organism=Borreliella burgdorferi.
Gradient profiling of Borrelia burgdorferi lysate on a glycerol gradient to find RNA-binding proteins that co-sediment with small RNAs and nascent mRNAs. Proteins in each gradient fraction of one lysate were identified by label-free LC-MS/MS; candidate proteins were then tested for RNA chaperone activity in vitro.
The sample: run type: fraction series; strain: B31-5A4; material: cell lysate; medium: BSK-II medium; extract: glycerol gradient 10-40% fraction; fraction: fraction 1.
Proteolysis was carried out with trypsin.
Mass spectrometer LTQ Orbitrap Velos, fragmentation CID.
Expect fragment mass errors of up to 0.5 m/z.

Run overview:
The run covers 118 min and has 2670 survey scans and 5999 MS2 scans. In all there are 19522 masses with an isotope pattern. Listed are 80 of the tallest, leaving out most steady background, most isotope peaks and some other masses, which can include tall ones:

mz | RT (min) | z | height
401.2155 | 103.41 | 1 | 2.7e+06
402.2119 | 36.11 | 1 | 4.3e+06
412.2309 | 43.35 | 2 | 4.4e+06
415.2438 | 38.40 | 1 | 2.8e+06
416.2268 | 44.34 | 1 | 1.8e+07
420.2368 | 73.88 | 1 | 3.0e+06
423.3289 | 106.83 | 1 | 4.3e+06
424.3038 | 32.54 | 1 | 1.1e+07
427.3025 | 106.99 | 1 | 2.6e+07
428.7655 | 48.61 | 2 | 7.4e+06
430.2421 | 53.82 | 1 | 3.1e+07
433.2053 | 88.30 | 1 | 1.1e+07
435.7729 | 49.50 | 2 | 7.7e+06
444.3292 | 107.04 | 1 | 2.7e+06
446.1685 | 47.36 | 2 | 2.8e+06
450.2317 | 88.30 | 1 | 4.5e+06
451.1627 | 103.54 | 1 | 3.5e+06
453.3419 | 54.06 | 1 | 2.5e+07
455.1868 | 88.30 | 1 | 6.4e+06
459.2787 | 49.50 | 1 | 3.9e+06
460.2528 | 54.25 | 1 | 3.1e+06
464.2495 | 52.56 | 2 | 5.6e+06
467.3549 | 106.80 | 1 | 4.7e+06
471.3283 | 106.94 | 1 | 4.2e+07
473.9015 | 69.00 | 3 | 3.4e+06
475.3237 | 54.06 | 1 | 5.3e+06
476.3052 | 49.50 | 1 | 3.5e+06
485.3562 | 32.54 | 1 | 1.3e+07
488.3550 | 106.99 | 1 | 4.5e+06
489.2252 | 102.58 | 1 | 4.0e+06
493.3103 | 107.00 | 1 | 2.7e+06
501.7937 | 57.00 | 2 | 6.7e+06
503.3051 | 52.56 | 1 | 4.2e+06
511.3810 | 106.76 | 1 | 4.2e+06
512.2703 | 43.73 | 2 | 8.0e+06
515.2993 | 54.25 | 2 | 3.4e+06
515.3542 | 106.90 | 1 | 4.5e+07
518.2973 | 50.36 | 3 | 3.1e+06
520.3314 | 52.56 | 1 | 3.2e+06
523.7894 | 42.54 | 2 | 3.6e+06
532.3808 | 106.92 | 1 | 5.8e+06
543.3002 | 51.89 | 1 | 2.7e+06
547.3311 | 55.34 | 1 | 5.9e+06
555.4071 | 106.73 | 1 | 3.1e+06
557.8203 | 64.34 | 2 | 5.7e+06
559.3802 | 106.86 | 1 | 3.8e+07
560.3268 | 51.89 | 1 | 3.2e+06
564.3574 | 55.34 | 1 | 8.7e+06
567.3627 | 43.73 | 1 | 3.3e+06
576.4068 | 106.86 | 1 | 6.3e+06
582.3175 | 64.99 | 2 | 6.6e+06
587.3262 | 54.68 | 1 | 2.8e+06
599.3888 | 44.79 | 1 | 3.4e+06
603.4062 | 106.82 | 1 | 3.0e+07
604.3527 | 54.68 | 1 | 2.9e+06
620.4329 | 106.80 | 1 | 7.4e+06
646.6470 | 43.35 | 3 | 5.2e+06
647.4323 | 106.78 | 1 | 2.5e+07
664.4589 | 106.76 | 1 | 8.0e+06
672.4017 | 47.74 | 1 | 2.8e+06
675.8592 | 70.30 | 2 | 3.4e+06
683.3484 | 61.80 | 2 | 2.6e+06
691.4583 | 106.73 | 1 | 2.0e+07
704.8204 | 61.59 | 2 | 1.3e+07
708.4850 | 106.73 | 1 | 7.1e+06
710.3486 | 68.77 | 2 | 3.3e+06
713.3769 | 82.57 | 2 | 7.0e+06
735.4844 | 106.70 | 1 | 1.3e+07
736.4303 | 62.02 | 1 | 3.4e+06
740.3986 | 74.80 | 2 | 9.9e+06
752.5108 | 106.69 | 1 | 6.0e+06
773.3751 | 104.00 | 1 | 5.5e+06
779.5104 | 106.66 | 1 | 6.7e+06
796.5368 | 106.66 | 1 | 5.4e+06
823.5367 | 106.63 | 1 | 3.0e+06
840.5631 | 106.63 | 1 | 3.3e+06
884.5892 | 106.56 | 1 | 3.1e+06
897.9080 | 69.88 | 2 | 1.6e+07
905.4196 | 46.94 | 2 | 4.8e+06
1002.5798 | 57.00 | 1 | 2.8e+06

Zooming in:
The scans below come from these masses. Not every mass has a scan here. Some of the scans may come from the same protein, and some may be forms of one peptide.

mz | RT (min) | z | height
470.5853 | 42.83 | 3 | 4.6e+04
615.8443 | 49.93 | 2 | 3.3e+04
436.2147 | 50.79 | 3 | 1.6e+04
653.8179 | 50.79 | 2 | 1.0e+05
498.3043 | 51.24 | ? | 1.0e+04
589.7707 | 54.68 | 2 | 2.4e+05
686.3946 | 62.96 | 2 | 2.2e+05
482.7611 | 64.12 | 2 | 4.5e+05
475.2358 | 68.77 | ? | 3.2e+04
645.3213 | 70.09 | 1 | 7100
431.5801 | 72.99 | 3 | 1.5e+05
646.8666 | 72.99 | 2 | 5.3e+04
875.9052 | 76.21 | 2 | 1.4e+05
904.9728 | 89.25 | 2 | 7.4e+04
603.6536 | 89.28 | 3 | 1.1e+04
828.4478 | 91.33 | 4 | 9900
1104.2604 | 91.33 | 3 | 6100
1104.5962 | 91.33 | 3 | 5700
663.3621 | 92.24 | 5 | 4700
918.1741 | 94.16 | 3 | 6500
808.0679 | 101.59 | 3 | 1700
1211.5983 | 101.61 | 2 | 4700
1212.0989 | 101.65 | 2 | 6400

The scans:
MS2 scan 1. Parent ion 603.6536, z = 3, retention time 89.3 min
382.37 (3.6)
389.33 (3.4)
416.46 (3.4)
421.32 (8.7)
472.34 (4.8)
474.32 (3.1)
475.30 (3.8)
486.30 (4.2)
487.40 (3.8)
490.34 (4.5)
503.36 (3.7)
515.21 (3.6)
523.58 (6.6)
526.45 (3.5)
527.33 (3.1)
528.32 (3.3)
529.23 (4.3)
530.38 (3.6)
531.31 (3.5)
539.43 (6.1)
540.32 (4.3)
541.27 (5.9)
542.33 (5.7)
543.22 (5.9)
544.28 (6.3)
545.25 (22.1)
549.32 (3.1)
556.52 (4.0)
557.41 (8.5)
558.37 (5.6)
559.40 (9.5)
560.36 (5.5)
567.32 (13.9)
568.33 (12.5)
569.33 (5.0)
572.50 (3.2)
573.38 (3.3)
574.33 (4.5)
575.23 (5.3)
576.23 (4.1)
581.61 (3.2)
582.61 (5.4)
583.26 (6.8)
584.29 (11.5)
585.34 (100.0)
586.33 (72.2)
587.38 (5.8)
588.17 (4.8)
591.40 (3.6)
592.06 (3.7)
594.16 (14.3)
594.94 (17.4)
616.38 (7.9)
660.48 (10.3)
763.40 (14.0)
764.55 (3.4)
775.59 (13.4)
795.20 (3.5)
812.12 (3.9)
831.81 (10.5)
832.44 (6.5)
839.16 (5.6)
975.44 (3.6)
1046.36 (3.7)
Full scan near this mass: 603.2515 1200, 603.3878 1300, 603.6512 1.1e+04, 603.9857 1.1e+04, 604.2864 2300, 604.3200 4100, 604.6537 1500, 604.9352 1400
Sequences that fit:
1. VSVGFLQEDAFENIIK (confident)
Protein: Thioredoxin (trxA, O51088)
What each peak is: 475.30 (y8^2), 490.34 (b5), 585.34 (b6-H2O), 594.94 (y10-H2O^2), 616.38 (y5), 660.48 (y11^2), 763.40 (y6), 764.55 (y6 13C), 775.59 (b14^2), 831.81 (b15^2), 975.44 (b9)

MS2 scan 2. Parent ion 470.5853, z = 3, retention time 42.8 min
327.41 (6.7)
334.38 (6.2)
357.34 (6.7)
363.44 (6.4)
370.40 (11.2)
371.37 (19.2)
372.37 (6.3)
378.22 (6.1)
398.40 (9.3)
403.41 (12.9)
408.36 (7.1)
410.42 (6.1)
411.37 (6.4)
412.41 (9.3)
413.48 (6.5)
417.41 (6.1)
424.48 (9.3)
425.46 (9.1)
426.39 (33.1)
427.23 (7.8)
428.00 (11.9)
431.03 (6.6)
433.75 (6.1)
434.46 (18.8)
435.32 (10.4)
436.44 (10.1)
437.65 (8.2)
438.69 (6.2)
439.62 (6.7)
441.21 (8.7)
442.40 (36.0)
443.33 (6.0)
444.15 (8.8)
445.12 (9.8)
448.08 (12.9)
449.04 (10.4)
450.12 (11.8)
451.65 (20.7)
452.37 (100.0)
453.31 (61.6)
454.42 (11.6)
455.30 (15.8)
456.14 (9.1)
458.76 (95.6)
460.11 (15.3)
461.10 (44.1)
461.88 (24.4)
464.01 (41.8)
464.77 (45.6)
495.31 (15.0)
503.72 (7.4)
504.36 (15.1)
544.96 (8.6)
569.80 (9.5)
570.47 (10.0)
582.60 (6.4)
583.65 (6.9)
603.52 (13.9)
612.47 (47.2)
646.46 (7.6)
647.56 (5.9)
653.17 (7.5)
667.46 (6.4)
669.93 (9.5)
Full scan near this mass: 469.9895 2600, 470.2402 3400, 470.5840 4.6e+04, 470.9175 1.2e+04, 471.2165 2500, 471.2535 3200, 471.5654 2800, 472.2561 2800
Sequences that fit: no reliable match

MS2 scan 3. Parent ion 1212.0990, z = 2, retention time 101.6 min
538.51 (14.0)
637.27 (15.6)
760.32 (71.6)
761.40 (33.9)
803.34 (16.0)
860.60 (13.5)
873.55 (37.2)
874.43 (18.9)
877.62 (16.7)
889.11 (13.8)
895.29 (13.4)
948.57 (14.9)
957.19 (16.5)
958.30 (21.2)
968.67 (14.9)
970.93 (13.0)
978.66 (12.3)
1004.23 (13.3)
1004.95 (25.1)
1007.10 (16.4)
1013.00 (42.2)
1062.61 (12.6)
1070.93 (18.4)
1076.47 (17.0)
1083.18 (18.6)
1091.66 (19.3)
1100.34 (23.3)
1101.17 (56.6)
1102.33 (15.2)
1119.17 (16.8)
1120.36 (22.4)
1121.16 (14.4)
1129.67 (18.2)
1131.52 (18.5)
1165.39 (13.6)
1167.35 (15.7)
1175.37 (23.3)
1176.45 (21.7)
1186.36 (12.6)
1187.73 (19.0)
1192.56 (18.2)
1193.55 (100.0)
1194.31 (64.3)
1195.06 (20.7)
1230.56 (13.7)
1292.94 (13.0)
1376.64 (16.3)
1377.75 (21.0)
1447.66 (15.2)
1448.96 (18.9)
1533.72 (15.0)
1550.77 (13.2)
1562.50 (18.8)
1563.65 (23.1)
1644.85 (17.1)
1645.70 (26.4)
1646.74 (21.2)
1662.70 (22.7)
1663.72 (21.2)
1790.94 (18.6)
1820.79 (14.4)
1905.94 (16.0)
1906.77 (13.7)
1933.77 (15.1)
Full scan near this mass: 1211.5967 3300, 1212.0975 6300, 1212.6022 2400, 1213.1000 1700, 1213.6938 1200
Sequences that fit:
1. VSVGFLQEDAFEN[Deamidated]IIKDFFGF (leaning)
2. VSVGFLQ[Deamidated]EDAFENIIKDFFGF (doubtful)
Protein: Thioredoxin (trxA, O51088), if the peptide is right
What each peak is for the first candidate: 760.32 (y6), 761.40 (y6 13C), 860.60 (b8), 873.55 (y7), 874.43 (y7 13C), 958.30 (b9-NH3), 1101.17 (b19^2), 1119.17 (y19^2), 1129.67 (b20^2), 1193.55 (b11), 1230.56 (y10), 1377.75 (y11), 1533.72 (b14-NH3), 1550.77 (b14), 1563.65 (y13), 1645.70 (b15-H2O), 1820.79 (y15), 1933.77 (y16)

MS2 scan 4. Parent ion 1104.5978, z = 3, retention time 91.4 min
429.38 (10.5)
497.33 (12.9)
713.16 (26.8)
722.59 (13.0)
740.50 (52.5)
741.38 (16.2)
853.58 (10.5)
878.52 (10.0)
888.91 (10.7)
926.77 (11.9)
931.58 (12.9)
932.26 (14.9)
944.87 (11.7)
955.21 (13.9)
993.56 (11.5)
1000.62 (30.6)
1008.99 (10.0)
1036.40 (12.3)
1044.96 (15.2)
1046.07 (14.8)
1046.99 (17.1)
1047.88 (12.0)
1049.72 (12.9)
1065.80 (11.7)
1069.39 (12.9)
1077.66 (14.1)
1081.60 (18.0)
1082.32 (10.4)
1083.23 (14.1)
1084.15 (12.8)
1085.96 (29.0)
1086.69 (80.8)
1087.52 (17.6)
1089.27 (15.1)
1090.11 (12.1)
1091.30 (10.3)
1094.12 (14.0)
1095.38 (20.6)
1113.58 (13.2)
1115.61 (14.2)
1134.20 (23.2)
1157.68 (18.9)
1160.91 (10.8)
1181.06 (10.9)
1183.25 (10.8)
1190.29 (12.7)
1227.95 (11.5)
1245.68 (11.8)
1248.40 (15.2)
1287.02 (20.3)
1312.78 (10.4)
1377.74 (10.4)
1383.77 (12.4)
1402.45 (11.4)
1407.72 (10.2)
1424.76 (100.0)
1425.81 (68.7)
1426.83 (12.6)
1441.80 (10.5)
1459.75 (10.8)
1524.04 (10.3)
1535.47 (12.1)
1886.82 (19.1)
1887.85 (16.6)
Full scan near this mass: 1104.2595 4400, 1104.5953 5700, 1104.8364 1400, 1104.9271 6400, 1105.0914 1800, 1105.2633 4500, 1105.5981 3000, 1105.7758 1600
Sequences that fit:
1. VDTDKEQDISSAIGVQSLPTILFIPVDGKPK with an M+1 precursor (fairly confident)
Protein: Thioredoxin (trxA, O51088)
What each peak is: 429.38 (y4), 713.16 (y13^2), 740.50 (y7), 741.38 (y7 13C), 853.58 (y8), 878.52 (b17-H2O^2), 926.77 (y17^2), 931.58 (b8), 955.21 (y18^2), 1000.62 (y9), 1046.99 (y20^2), 1113.58 (y10 or b10-H2O), 1134.20 (y22^2), 1248.40 (y24^2), 1424.76 (y13), 1425.81 (y13 13C), 1441.80 (b27^2 or b14-H2O), 1459.75 (b14), 1886.82 (b18), 1887.85 (b18 13C)

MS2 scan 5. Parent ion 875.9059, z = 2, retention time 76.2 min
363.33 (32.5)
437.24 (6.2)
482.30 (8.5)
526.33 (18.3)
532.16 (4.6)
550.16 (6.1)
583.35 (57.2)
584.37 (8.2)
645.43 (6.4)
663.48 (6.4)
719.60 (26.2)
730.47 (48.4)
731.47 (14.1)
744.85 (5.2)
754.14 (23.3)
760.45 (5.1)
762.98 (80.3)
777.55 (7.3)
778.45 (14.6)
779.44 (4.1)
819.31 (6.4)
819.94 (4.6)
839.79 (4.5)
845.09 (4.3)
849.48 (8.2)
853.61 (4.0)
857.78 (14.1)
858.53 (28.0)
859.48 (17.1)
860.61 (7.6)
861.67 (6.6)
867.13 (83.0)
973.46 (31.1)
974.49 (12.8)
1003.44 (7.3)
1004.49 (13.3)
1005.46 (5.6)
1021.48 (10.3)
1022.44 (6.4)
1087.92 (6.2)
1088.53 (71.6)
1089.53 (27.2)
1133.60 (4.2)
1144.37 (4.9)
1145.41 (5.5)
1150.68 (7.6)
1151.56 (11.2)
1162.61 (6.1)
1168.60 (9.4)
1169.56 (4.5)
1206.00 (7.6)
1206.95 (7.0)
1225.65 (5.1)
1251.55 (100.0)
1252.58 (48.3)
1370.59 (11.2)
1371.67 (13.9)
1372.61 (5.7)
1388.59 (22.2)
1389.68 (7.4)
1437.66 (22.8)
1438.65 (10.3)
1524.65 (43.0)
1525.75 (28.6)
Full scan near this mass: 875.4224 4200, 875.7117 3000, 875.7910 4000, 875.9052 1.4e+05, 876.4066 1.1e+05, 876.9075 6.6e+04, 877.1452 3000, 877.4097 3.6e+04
Sequences that fit:
1. ILSWYDNEFGYSTR (confident)
Protein: Glyceraldehyde-3-phosphate dehydrogenase (gap, P46795)
What each peak is: 363.33 (y3), 482.30 (b4-H2O), 526.33 (y4), 583.35 (y5), 584.37 (y5 13C), 645.43 (b5-H2O), 663.48 (b5), 719.60 (y11^2), 730.47 (y6), 731.47 (y6 13C), 760.45 (b6-H2O), 762.98 (y12^2), 778.45 (b6), 779.44 (b6 13C), 859.48 (y7), 860.61 (y7 13C), 867.13 (precursor-H2O^2), 973.46 (y8), 974.49 (y8 13C), 1003.44 (b8-H2O), 1004.49 (b8-NH3), 1005.46 (b8-NH3 13C), 1021.48 (b8), 1022.44 (b8 13C), 1088.53 (y9), 1089.53 (y9 13C), 1150.68 (b9-H2O), 1151.56 (b9-NH3), 1168.60 (b9), 1169.56 (b9 13C), 1225.65 (b10), 1251.55 (y10), 1252.58 (y10 13C), 1370.59 (b11-H2O), 1371.67 (b11-NH3), 1372.61 (b11-NH3 13C), 1388.59 (b11), 1389.68 (b11 13C), 1437.66 (y11), 1438.65 (y11 13C), 1524.65 (y12), 1525.75 (y12 13C)

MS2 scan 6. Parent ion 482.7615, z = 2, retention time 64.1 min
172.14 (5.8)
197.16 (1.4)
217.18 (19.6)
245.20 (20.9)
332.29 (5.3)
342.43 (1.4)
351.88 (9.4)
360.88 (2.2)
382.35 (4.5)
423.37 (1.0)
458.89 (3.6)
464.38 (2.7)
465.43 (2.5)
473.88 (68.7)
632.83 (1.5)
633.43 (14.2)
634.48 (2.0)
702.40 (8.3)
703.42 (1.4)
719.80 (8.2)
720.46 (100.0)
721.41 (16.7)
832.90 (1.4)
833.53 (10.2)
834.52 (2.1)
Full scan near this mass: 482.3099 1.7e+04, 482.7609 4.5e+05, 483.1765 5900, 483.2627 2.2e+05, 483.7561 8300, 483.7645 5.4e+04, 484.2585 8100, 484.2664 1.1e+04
Sequences that fit:
1. MLSPIFEK (confident)
Protein: Thioredoxin (trxA, O51088)
What each peak is: 217.18 (a2), 245.20 (b2), 332.29 (b3), 351.88 (y6-H2O^2), 360.88 (y6^2), 423.37 (y3), 473.88 (precursor-H2O^2), 633.43 (y5), 634.48 (y5 13C), 702.40 (y6-H2O), 720.46 (y6), 721.41 (y6 13C), 833.53 (y7), 834.52 (y7 13C)

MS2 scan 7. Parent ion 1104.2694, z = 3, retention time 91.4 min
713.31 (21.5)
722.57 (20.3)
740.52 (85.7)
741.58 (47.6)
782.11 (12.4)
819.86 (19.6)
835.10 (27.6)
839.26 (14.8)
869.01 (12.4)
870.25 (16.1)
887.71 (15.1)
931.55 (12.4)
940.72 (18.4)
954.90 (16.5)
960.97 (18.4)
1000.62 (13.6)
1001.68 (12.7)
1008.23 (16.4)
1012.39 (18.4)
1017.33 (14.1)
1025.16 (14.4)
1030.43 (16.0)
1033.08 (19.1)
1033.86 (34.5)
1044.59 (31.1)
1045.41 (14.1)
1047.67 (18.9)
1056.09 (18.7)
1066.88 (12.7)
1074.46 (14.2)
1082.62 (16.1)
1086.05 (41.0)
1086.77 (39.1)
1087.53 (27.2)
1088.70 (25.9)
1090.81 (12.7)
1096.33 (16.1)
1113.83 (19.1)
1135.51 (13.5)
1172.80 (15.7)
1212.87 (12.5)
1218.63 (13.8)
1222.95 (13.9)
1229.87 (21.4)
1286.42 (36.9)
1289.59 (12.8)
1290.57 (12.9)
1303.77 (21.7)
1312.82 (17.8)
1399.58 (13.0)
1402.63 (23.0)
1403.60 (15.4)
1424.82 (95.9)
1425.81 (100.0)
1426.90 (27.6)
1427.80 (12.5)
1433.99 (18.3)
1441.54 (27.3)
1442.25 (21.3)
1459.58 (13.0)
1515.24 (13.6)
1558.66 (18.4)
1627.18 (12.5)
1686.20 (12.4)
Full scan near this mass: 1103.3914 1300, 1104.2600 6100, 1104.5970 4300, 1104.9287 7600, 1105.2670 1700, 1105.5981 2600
Sequences that fit:
1. VDTDKEQDISSAIGVQSLPTILFIPVDGKPK (fairly confident)
Protein: Thioredoxin (trxA, O51088)
What each peak is: 722.57 (y7-H2O), 740.52 (y7), 741.58 (y7 13C), 835.10 (b16-H2O^2), 887.71 (b17^2), 931.55 (b8), 1000.62 (y9), 1044.59 (b9), 1045.41 (b9 13C), 1090.81 (y21^2 or b21-H2O^2), 1113.83 (y10), 1218.63 (b11), 1229.87 (b23^2), 1286.42 (b24^2), 1289.59 (b12), 1290.57 (b12 13C), 1402.63 (b13), 1403.60 (b13 13C), 1424.82 (y13), 1425.81 (y13 13C), 1459.58 (b14), 1558.66 (b15)

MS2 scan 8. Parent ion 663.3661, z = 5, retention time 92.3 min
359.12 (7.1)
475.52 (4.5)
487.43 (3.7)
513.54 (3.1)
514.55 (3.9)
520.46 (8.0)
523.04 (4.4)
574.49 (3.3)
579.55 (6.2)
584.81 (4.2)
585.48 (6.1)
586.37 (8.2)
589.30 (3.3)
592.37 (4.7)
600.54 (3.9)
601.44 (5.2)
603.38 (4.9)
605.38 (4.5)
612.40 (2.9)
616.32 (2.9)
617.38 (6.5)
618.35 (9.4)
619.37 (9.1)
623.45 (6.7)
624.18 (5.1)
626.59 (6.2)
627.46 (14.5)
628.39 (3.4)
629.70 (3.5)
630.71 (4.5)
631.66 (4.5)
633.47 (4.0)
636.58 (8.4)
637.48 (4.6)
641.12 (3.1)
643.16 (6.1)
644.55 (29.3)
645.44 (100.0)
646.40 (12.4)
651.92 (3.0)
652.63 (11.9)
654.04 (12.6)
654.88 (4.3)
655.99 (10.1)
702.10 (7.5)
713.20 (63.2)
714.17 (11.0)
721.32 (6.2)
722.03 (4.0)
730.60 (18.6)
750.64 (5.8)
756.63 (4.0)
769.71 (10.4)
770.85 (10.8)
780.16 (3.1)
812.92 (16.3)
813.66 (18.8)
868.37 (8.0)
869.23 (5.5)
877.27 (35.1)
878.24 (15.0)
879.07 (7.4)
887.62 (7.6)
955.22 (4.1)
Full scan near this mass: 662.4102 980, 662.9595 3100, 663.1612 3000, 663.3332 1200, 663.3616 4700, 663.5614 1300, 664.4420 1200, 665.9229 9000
Sequences that fit:
1. VDTDKEQDISSAIGVQSLPTILFIPVDGKPK with an M+2 precursor (leaning)
Protein: Thioredoxin (trxA, O51088), if the peptide is right
What each peak is: 618.35 (y17^3), 645.44 (b12^2), 713.20 (y13^2), 730.60 (b14^2), 769.71 (y14^2), 770.85 (b15-H2O^2), 812.92 (y15^2), 877.27 (y16^2)

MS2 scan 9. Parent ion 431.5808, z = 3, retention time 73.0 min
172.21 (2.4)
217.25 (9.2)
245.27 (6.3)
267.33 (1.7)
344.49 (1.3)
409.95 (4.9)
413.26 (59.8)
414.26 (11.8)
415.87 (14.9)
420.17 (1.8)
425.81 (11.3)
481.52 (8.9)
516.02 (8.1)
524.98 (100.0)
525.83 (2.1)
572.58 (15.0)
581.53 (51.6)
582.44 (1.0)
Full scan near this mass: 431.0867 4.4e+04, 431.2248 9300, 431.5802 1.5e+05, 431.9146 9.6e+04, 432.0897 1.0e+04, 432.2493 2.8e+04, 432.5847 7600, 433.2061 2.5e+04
Sequences that fit:
1. MLSPIFEKLSK (fairly confident)
Protein: Thioredoxin (trxA, O51088)
What each peak is: 217.25 (a2 or y2-NH3), 245.27 (b2), 409.95 (b7^2), 425.81 (precursor-H2O^3), 481.52 (y8^2), 516.02 (y9-H2O^2), 524.98 (y9^2), 572.58 (y10-H2O^2), 581.53 (y10^2)

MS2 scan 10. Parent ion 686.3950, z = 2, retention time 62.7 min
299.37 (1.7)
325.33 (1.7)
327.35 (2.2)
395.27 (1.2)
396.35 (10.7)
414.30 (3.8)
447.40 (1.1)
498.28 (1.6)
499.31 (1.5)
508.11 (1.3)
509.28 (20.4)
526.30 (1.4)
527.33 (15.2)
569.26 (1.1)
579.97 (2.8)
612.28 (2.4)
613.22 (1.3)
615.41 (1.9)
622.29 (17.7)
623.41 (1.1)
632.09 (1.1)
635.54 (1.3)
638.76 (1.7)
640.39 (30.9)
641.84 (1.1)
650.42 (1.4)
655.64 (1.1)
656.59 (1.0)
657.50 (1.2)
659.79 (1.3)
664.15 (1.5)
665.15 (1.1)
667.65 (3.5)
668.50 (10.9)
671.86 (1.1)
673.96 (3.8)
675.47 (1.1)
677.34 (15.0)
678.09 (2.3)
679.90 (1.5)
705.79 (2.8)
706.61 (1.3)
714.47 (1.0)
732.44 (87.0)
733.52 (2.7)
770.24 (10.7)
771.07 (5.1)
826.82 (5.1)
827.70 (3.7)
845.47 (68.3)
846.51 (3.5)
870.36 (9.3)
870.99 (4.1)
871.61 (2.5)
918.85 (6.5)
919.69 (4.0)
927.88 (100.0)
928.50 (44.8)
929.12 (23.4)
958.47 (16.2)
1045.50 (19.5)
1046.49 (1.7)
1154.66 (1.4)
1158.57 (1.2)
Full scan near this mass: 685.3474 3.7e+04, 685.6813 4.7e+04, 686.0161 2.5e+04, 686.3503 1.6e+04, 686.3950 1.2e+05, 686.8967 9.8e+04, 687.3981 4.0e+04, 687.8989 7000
Sequences that fit:
1. AAALSIIPTSTGAAK (confident)
Protein: Glyceraldehyde-3-phosphate dehydrogenase (gap, P46795)
What each peak is: 327.35 (b4), 396.35 (b5-H2O), 414.30 (b5), 509.28 (b6-H2O), 527.33 (b6), 579.97 (y12^2), 622.29 (b7-H2O), 623.41 (b7-H2O 13C), 640.39 (b7), 677.34 (precursor-H2O^2), 732.44 (y8), 733.52 (y8 13C), 845.47 (y9), 846.51 (y9 13C), 958.47 (y10), 1045.50 (y11), 1046.49 (y11 13C)

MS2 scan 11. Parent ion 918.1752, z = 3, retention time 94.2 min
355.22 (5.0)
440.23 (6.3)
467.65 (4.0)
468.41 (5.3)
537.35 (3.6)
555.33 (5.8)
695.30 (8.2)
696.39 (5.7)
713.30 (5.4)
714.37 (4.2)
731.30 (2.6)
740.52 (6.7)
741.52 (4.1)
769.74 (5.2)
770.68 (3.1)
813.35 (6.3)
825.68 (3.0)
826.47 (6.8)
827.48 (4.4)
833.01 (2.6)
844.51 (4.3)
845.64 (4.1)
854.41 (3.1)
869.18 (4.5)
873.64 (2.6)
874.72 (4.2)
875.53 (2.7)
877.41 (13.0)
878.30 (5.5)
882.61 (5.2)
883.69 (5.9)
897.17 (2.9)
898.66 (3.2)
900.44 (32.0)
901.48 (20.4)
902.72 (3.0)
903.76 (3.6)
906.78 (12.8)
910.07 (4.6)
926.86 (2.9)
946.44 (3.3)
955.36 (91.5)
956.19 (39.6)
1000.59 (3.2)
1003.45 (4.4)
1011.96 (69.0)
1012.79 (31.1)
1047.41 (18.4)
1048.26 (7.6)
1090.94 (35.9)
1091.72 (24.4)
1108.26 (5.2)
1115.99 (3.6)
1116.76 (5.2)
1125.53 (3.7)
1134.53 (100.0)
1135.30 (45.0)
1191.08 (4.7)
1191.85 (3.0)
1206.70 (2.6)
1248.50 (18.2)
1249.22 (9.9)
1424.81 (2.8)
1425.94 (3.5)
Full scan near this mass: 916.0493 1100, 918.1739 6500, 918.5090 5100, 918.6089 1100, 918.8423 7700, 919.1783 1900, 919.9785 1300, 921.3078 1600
Against scan 7, the neutral mass is about 558.28 Da lighter. The peaks in common include that scan's y7 and y13. Moved by the same mass: that scan's b12 to 731.30 (b7 here), b13 to 844.51 (b8 here).
Sequences that fit:
1. EQDISSAIGVQSLPTILFIPVDGKPK (confident)
Protein: Thioredoxin (trxA, O51088)
What each peak is: 555.33 (b5-H2O), 731.30 (b7), 740.52 (y7), 741.52 (y7 13C), 769.74 (y14^2), 844.51 (b8), 877.41 (y16^2 or b17^2), 955.36 (y18^2), 1011.96 (y19^2), 1047.41 (y20^2), 1090.94 (y21^2), 1134.53 (y22^2), 1248.50 (y24^2), 1424.81 (y13)

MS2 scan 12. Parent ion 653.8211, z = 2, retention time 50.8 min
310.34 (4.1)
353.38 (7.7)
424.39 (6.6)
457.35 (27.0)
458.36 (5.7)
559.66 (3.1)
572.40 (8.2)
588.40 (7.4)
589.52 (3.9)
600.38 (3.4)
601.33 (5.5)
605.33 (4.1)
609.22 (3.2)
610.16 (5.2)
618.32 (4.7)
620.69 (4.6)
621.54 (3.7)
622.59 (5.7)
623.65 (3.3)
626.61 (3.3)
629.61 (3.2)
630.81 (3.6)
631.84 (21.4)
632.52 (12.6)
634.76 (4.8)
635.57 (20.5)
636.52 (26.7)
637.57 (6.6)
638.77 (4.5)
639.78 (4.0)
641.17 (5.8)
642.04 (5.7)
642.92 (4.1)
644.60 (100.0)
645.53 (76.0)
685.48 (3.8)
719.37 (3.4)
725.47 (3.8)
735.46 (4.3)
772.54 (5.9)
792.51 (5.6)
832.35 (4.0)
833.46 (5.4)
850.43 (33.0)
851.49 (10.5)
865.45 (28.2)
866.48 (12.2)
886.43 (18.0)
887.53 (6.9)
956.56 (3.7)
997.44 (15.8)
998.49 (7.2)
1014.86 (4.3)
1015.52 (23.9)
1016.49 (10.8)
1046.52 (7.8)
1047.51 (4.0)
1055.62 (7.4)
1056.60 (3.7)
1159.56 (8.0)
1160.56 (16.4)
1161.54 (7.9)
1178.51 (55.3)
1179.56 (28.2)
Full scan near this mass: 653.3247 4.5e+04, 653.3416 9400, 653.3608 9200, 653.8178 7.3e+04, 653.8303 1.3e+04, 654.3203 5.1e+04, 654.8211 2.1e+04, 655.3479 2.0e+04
Sequences that fit:
1. KYENSIDFYK (confident)
Protein: Thioredoxin (trxA, O51088)
What each peak is: 310.34 (y2), 457.35 (y3), 458.36 (y3 13C), 572.40 (y4), 605.33 (b5-NH3), 644.60 (precursor-H2O^2), 685.48 (y5), 735.46 (b6), 772.54 (y6), 832.35 (b7-H2O), 833.46 (b7-NH3), 850.43 (b7), 851.49 (b7 13C), 886.43 (y7), 887.53 (y7 13C), 997.44 (b8), 1015.52 (y8), 1016.49 (y8 13C), 1160.56 (b9), 1178.51 (y9), 1179.56 (y9 13C)

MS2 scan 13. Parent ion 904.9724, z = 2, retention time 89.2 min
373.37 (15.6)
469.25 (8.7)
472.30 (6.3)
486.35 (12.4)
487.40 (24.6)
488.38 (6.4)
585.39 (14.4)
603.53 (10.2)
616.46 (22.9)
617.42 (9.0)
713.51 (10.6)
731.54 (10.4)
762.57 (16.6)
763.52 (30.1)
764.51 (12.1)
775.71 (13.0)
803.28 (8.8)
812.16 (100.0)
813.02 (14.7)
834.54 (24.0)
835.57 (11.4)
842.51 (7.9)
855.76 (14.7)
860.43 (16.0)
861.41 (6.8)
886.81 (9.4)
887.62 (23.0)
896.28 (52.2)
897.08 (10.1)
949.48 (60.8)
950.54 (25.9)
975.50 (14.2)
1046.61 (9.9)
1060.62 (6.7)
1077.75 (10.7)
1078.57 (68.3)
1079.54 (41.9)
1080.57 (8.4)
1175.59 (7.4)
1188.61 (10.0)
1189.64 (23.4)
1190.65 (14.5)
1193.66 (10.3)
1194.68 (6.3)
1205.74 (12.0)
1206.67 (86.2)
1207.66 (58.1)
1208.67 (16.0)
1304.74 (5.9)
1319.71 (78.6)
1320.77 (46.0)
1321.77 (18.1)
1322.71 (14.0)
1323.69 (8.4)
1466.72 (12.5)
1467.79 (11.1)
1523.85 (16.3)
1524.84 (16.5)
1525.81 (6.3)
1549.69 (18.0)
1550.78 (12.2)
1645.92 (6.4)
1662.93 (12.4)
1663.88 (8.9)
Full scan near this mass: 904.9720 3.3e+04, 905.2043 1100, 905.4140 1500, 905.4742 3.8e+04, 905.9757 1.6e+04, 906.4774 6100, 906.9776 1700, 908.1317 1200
Same neutral mass as scan 1, in a different charge state and at about the same time. Shared peaks include scan 1's b9, y5 and y6.
Sequences that fit:
1. VSVGFLQEDAFENIIK (confident)
Protein: Thioredoxin (trxA, O51088)
What each peak is: 373.37 (y3), 472.30 (b5-H2O), 487.40 (y4), 488.38 (y4 13C), 585.39 (b6-H2O), 603.53 (b6), 616.46 (y5), 617.42 (y5 13C), 713.51 (b7-H2O), 731.54 (b7), 762.57 (y13^2), 763.52 (y6), 764.51 (y6 13C), 812.16 (y14^2), 834.54 (y7), 835.57 (y7 13C), 842.51 (b8-H2O), 855.76 (y15^2), 860.43 (b8), 861.41 (b8 13C), 896.28 (precursor-H2O^2), 949.48 (y8), 950.54 (y8 13C), 975.50 (b9), 1046.61 (b10), 1060.62 (y9-H2O), 1078.57 (y9), 1079.54 (y9 13C), 1175.59 (b11-H2O), 1188.61 (y10-H2O), 1189.64 (y10-NH3), 1190.65 (y10-NH3 13C), 1193.66 (b11), 1194.68 (b11 13C), 1206.67 (y10), 1207.66 (y10 13C), 1304.74 (b12-H2O), 1319.71 (y11), 1320.77 (y11 13C), 1322.71 (b12), 1323.69 (b12 13C), 1466.72 (y12), 1467.79 (y12 13C), 1523.85 (y13), 1524.84 (y13 13C), 1549.69 (b14), 1550.78 (b14 13C), 1645.92 (b15-NH3), 1662.93 (b15), 1663.88 (b15 13C)

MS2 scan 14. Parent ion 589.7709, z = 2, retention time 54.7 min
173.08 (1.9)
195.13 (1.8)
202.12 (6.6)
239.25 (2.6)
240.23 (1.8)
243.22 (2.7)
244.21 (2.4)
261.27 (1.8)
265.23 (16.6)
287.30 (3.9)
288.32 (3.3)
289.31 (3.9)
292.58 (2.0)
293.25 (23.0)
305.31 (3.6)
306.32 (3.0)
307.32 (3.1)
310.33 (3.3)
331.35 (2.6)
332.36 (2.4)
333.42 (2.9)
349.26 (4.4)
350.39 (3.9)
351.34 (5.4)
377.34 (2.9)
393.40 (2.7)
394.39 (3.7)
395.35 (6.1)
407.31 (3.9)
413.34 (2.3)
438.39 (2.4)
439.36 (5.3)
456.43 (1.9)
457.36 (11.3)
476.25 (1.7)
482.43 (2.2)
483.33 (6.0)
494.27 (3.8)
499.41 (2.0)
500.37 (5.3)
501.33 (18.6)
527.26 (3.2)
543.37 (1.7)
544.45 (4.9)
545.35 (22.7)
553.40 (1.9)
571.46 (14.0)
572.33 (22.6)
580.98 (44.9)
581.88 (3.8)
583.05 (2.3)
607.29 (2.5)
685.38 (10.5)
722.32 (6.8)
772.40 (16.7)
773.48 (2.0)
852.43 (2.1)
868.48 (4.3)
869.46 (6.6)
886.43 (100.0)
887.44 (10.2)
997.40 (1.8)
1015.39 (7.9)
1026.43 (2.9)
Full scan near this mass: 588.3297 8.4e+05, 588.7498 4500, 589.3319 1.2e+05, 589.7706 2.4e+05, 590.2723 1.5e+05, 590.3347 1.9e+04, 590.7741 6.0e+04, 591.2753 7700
Against scan 12, this peptide measures about 128.10 Da lighter. Recurring here: scan 12's y2, y3, y4, y5, y6 and y7. Moved by the same mass: that scan's b6 to 607.29 (b5 here), b7 to 722.32 (b6 here).
Sequences that fit:
1. YENSIDFYK (confident)
Protein: Thioredoxin (trxA, O51088)
What each peak is: 265.23 (a2), 293.25 (b2 or y2-NH3), 310.33 (y2), 407.31 (b3), 457.36 (y3), 476.25 (b4-H2O), 494.27 (b4), 572.33 (y4), 580.98 (precursor-H2O^2), 607.29 (b5), 685.38 (y5), 722.32 (b6), 772.40 (y6), 773.48 (y6 13C), 852.43 (b7-NH3), 868.48 (y7-H2O), 886.43 (y7), 887.44 (y7 13C)

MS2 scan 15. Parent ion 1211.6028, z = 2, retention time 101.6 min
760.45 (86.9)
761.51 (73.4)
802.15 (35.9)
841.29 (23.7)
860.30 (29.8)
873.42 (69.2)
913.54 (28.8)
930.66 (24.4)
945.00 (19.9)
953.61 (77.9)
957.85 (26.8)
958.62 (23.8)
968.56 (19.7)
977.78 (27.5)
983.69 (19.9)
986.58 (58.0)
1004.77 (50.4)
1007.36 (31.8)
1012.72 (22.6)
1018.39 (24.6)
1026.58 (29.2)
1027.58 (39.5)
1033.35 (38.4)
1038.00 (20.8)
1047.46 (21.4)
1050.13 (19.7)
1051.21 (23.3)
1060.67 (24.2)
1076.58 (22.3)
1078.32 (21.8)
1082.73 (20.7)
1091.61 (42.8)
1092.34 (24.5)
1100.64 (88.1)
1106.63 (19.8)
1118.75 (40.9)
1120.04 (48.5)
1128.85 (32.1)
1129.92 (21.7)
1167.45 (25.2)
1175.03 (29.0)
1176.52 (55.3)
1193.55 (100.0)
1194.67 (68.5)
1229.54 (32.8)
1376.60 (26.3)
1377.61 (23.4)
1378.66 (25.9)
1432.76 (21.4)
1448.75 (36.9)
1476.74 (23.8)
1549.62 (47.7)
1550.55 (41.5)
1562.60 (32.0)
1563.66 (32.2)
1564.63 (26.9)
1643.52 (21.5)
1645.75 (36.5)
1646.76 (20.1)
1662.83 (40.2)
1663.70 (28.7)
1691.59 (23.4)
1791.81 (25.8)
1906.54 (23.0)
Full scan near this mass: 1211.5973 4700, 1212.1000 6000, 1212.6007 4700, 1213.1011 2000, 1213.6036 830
Against scan 13, the neutral mass is about 613.26 Da heavier. The peaks in common include that scan's b8, b11, b14 and b15. Moved by the same mass: scan 13's y3 to 986.58 (y8 here), y4 to 1100.64 (y9 here), y5 to 1229.54 (y10 here), y6 to 1376.60 (y11 here), y8 to 1562.60 (y13 here).
Sequences that fit:
1. VSVGFLQEDAFENIIKDFFGF (confident)
Protein: Thioredoxin (trxA, O51088)
What each peak is: 760.45 (y6), 860.30 (b8), 873.42 (y7), 953.61 (b17^2), 968.56 (y8-H2O), 986.58 (y8), 1100.64 (y9), 1118.75 (y19^2), 1193.55 (b11), 1194.67 (b11 13C), 1229.54 (y10), 1376.60 (y11), 1377.61 (y11 13C), 1549.62 (b14), 1550.55 (b14 13C), 1562.60 (y13), 1563.66 (y13 13C), 1662.83 (b15), 1663.70 (b15 13C), 1691.59 (y14)

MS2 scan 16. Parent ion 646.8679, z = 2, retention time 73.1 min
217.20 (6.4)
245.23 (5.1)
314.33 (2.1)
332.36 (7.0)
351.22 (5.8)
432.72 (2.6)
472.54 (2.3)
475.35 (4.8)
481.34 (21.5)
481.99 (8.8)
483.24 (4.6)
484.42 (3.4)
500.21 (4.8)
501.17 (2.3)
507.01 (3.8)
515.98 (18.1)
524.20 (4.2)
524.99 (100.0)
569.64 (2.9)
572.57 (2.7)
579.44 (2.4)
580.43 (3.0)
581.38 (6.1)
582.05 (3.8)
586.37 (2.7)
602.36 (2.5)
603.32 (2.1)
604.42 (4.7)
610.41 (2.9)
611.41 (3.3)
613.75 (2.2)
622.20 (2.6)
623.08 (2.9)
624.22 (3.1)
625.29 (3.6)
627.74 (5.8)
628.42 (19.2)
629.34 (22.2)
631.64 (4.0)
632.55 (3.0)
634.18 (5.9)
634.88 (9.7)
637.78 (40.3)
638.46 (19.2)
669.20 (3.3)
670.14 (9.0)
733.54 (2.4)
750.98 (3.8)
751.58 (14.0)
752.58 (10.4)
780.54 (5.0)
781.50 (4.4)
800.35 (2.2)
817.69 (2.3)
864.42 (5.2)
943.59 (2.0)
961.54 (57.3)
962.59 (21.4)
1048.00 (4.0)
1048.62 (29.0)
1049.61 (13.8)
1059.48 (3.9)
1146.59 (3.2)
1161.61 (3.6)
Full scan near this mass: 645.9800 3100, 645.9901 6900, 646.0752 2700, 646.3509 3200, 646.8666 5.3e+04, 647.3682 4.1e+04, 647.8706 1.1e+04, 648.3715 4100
The same neutral mass as scan 9, in a different charge state and at about the same time. Recurring here: that scan's b2, y8^2 and y9^2.
Sequences that fit:
1. MLSPIFEKLSK (confident)
Protein: Thioredoxin (trxA, O51088)
What each peak is: 245.23 (b2), 314.33 (b3-H2O), 332.36 (b3), 475.35 (y4), 481.34 (y8^2), 515.98 (y9-H2O^2), 524.99 (y9^2), 586.37 (y5-H2O), 604.42 (y5), 637.78 (precursor-H2O^2), 733.54 (y6-H2O), 751.58 (y6), 800.35 (b7-H2O), 864.42 (y7), 943.59 (y8-H2O), 961.54 (y8), 962.59 (y8 13C), 1048.62 (y9), 1049.61 (y9 13C), 1146.59 (b10), 1161.61 (y10)

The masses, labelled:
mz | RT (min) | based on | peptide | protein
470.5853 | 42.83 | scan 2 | unknown | -
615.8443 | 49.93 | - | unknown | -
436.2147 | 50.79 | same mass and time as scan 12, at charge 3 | KYENSIDFYK | trxA
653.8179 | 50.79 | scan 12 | KYENSIDFYK | trxA
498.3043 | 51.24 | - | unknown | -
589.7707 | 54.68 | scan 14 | YENSIDFYK | trxA
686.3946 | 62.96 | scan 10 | AAALSIIPTSTGAAK | gap
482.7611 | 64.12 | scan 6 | MLSPIFEK | trxA
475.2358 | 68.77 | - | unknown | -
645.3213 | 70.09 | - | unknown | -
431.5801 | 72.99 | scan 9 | MLSPIFEKLSK | trxA
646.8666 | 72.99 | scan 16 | MLSPIFEKLSK | trxA
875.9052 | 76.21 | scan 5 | ILSWYDNEFGYSTR | gap
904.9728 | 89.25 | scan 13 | VSVGFLQEDAFENIIK | trxA
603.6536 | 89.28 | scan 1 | VSVGFLQEDAFENIIK | trxA
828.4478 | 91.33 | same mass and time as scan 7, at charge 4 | VDTDKEQDISSAIGVQSLPTILFIPVDGKPK | trxA
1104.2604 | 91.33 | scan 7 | VDTDKEQDISSAIGVQSLPTILFIPVDGKPK | trxA
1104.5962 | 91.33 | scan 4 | VDTDKEQDISSAIGVQSLPTILFIPVDGKPK with an M+1 precursor | trxA
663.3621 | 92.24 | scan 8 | VDTDKEQDISSAIGVQSLPTILFIPVDGKPK with an M+2 precursor (uncertain) | trxA, if the peptide is right
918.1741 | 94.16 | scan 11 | EQDISSAIGVQSLPTILFIPVDGKPK | trxA
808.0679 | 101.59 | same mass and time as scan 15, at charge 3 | VSVGFLQEDAFENIIKDFFGF | trxA
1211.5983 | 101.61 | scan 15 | VSVGFLQEDAFENIIKDFFGF | trxA
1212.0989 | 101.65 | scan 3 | VSVGFLQEDAFEN[Deamidated]IIKDFFGF (uncertain) | trxA, if the peptide is right

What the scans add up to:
- Scans 1, 4, 6, 7, 9, 11, 12, 13, 14, 15 and 16: 8 peptides of Thioredoxin (trxA, O51088). These scans cover residues 45-117 of its 117 residues. Scans 3 and 8 may belong here too.
- Scans 5 and 10: 2 peptides of Glyceraldehyde-3-phosphate dehydrogenase (gap, P46795). These scans cover residues 201-215 and 312-325 of its 335 residues.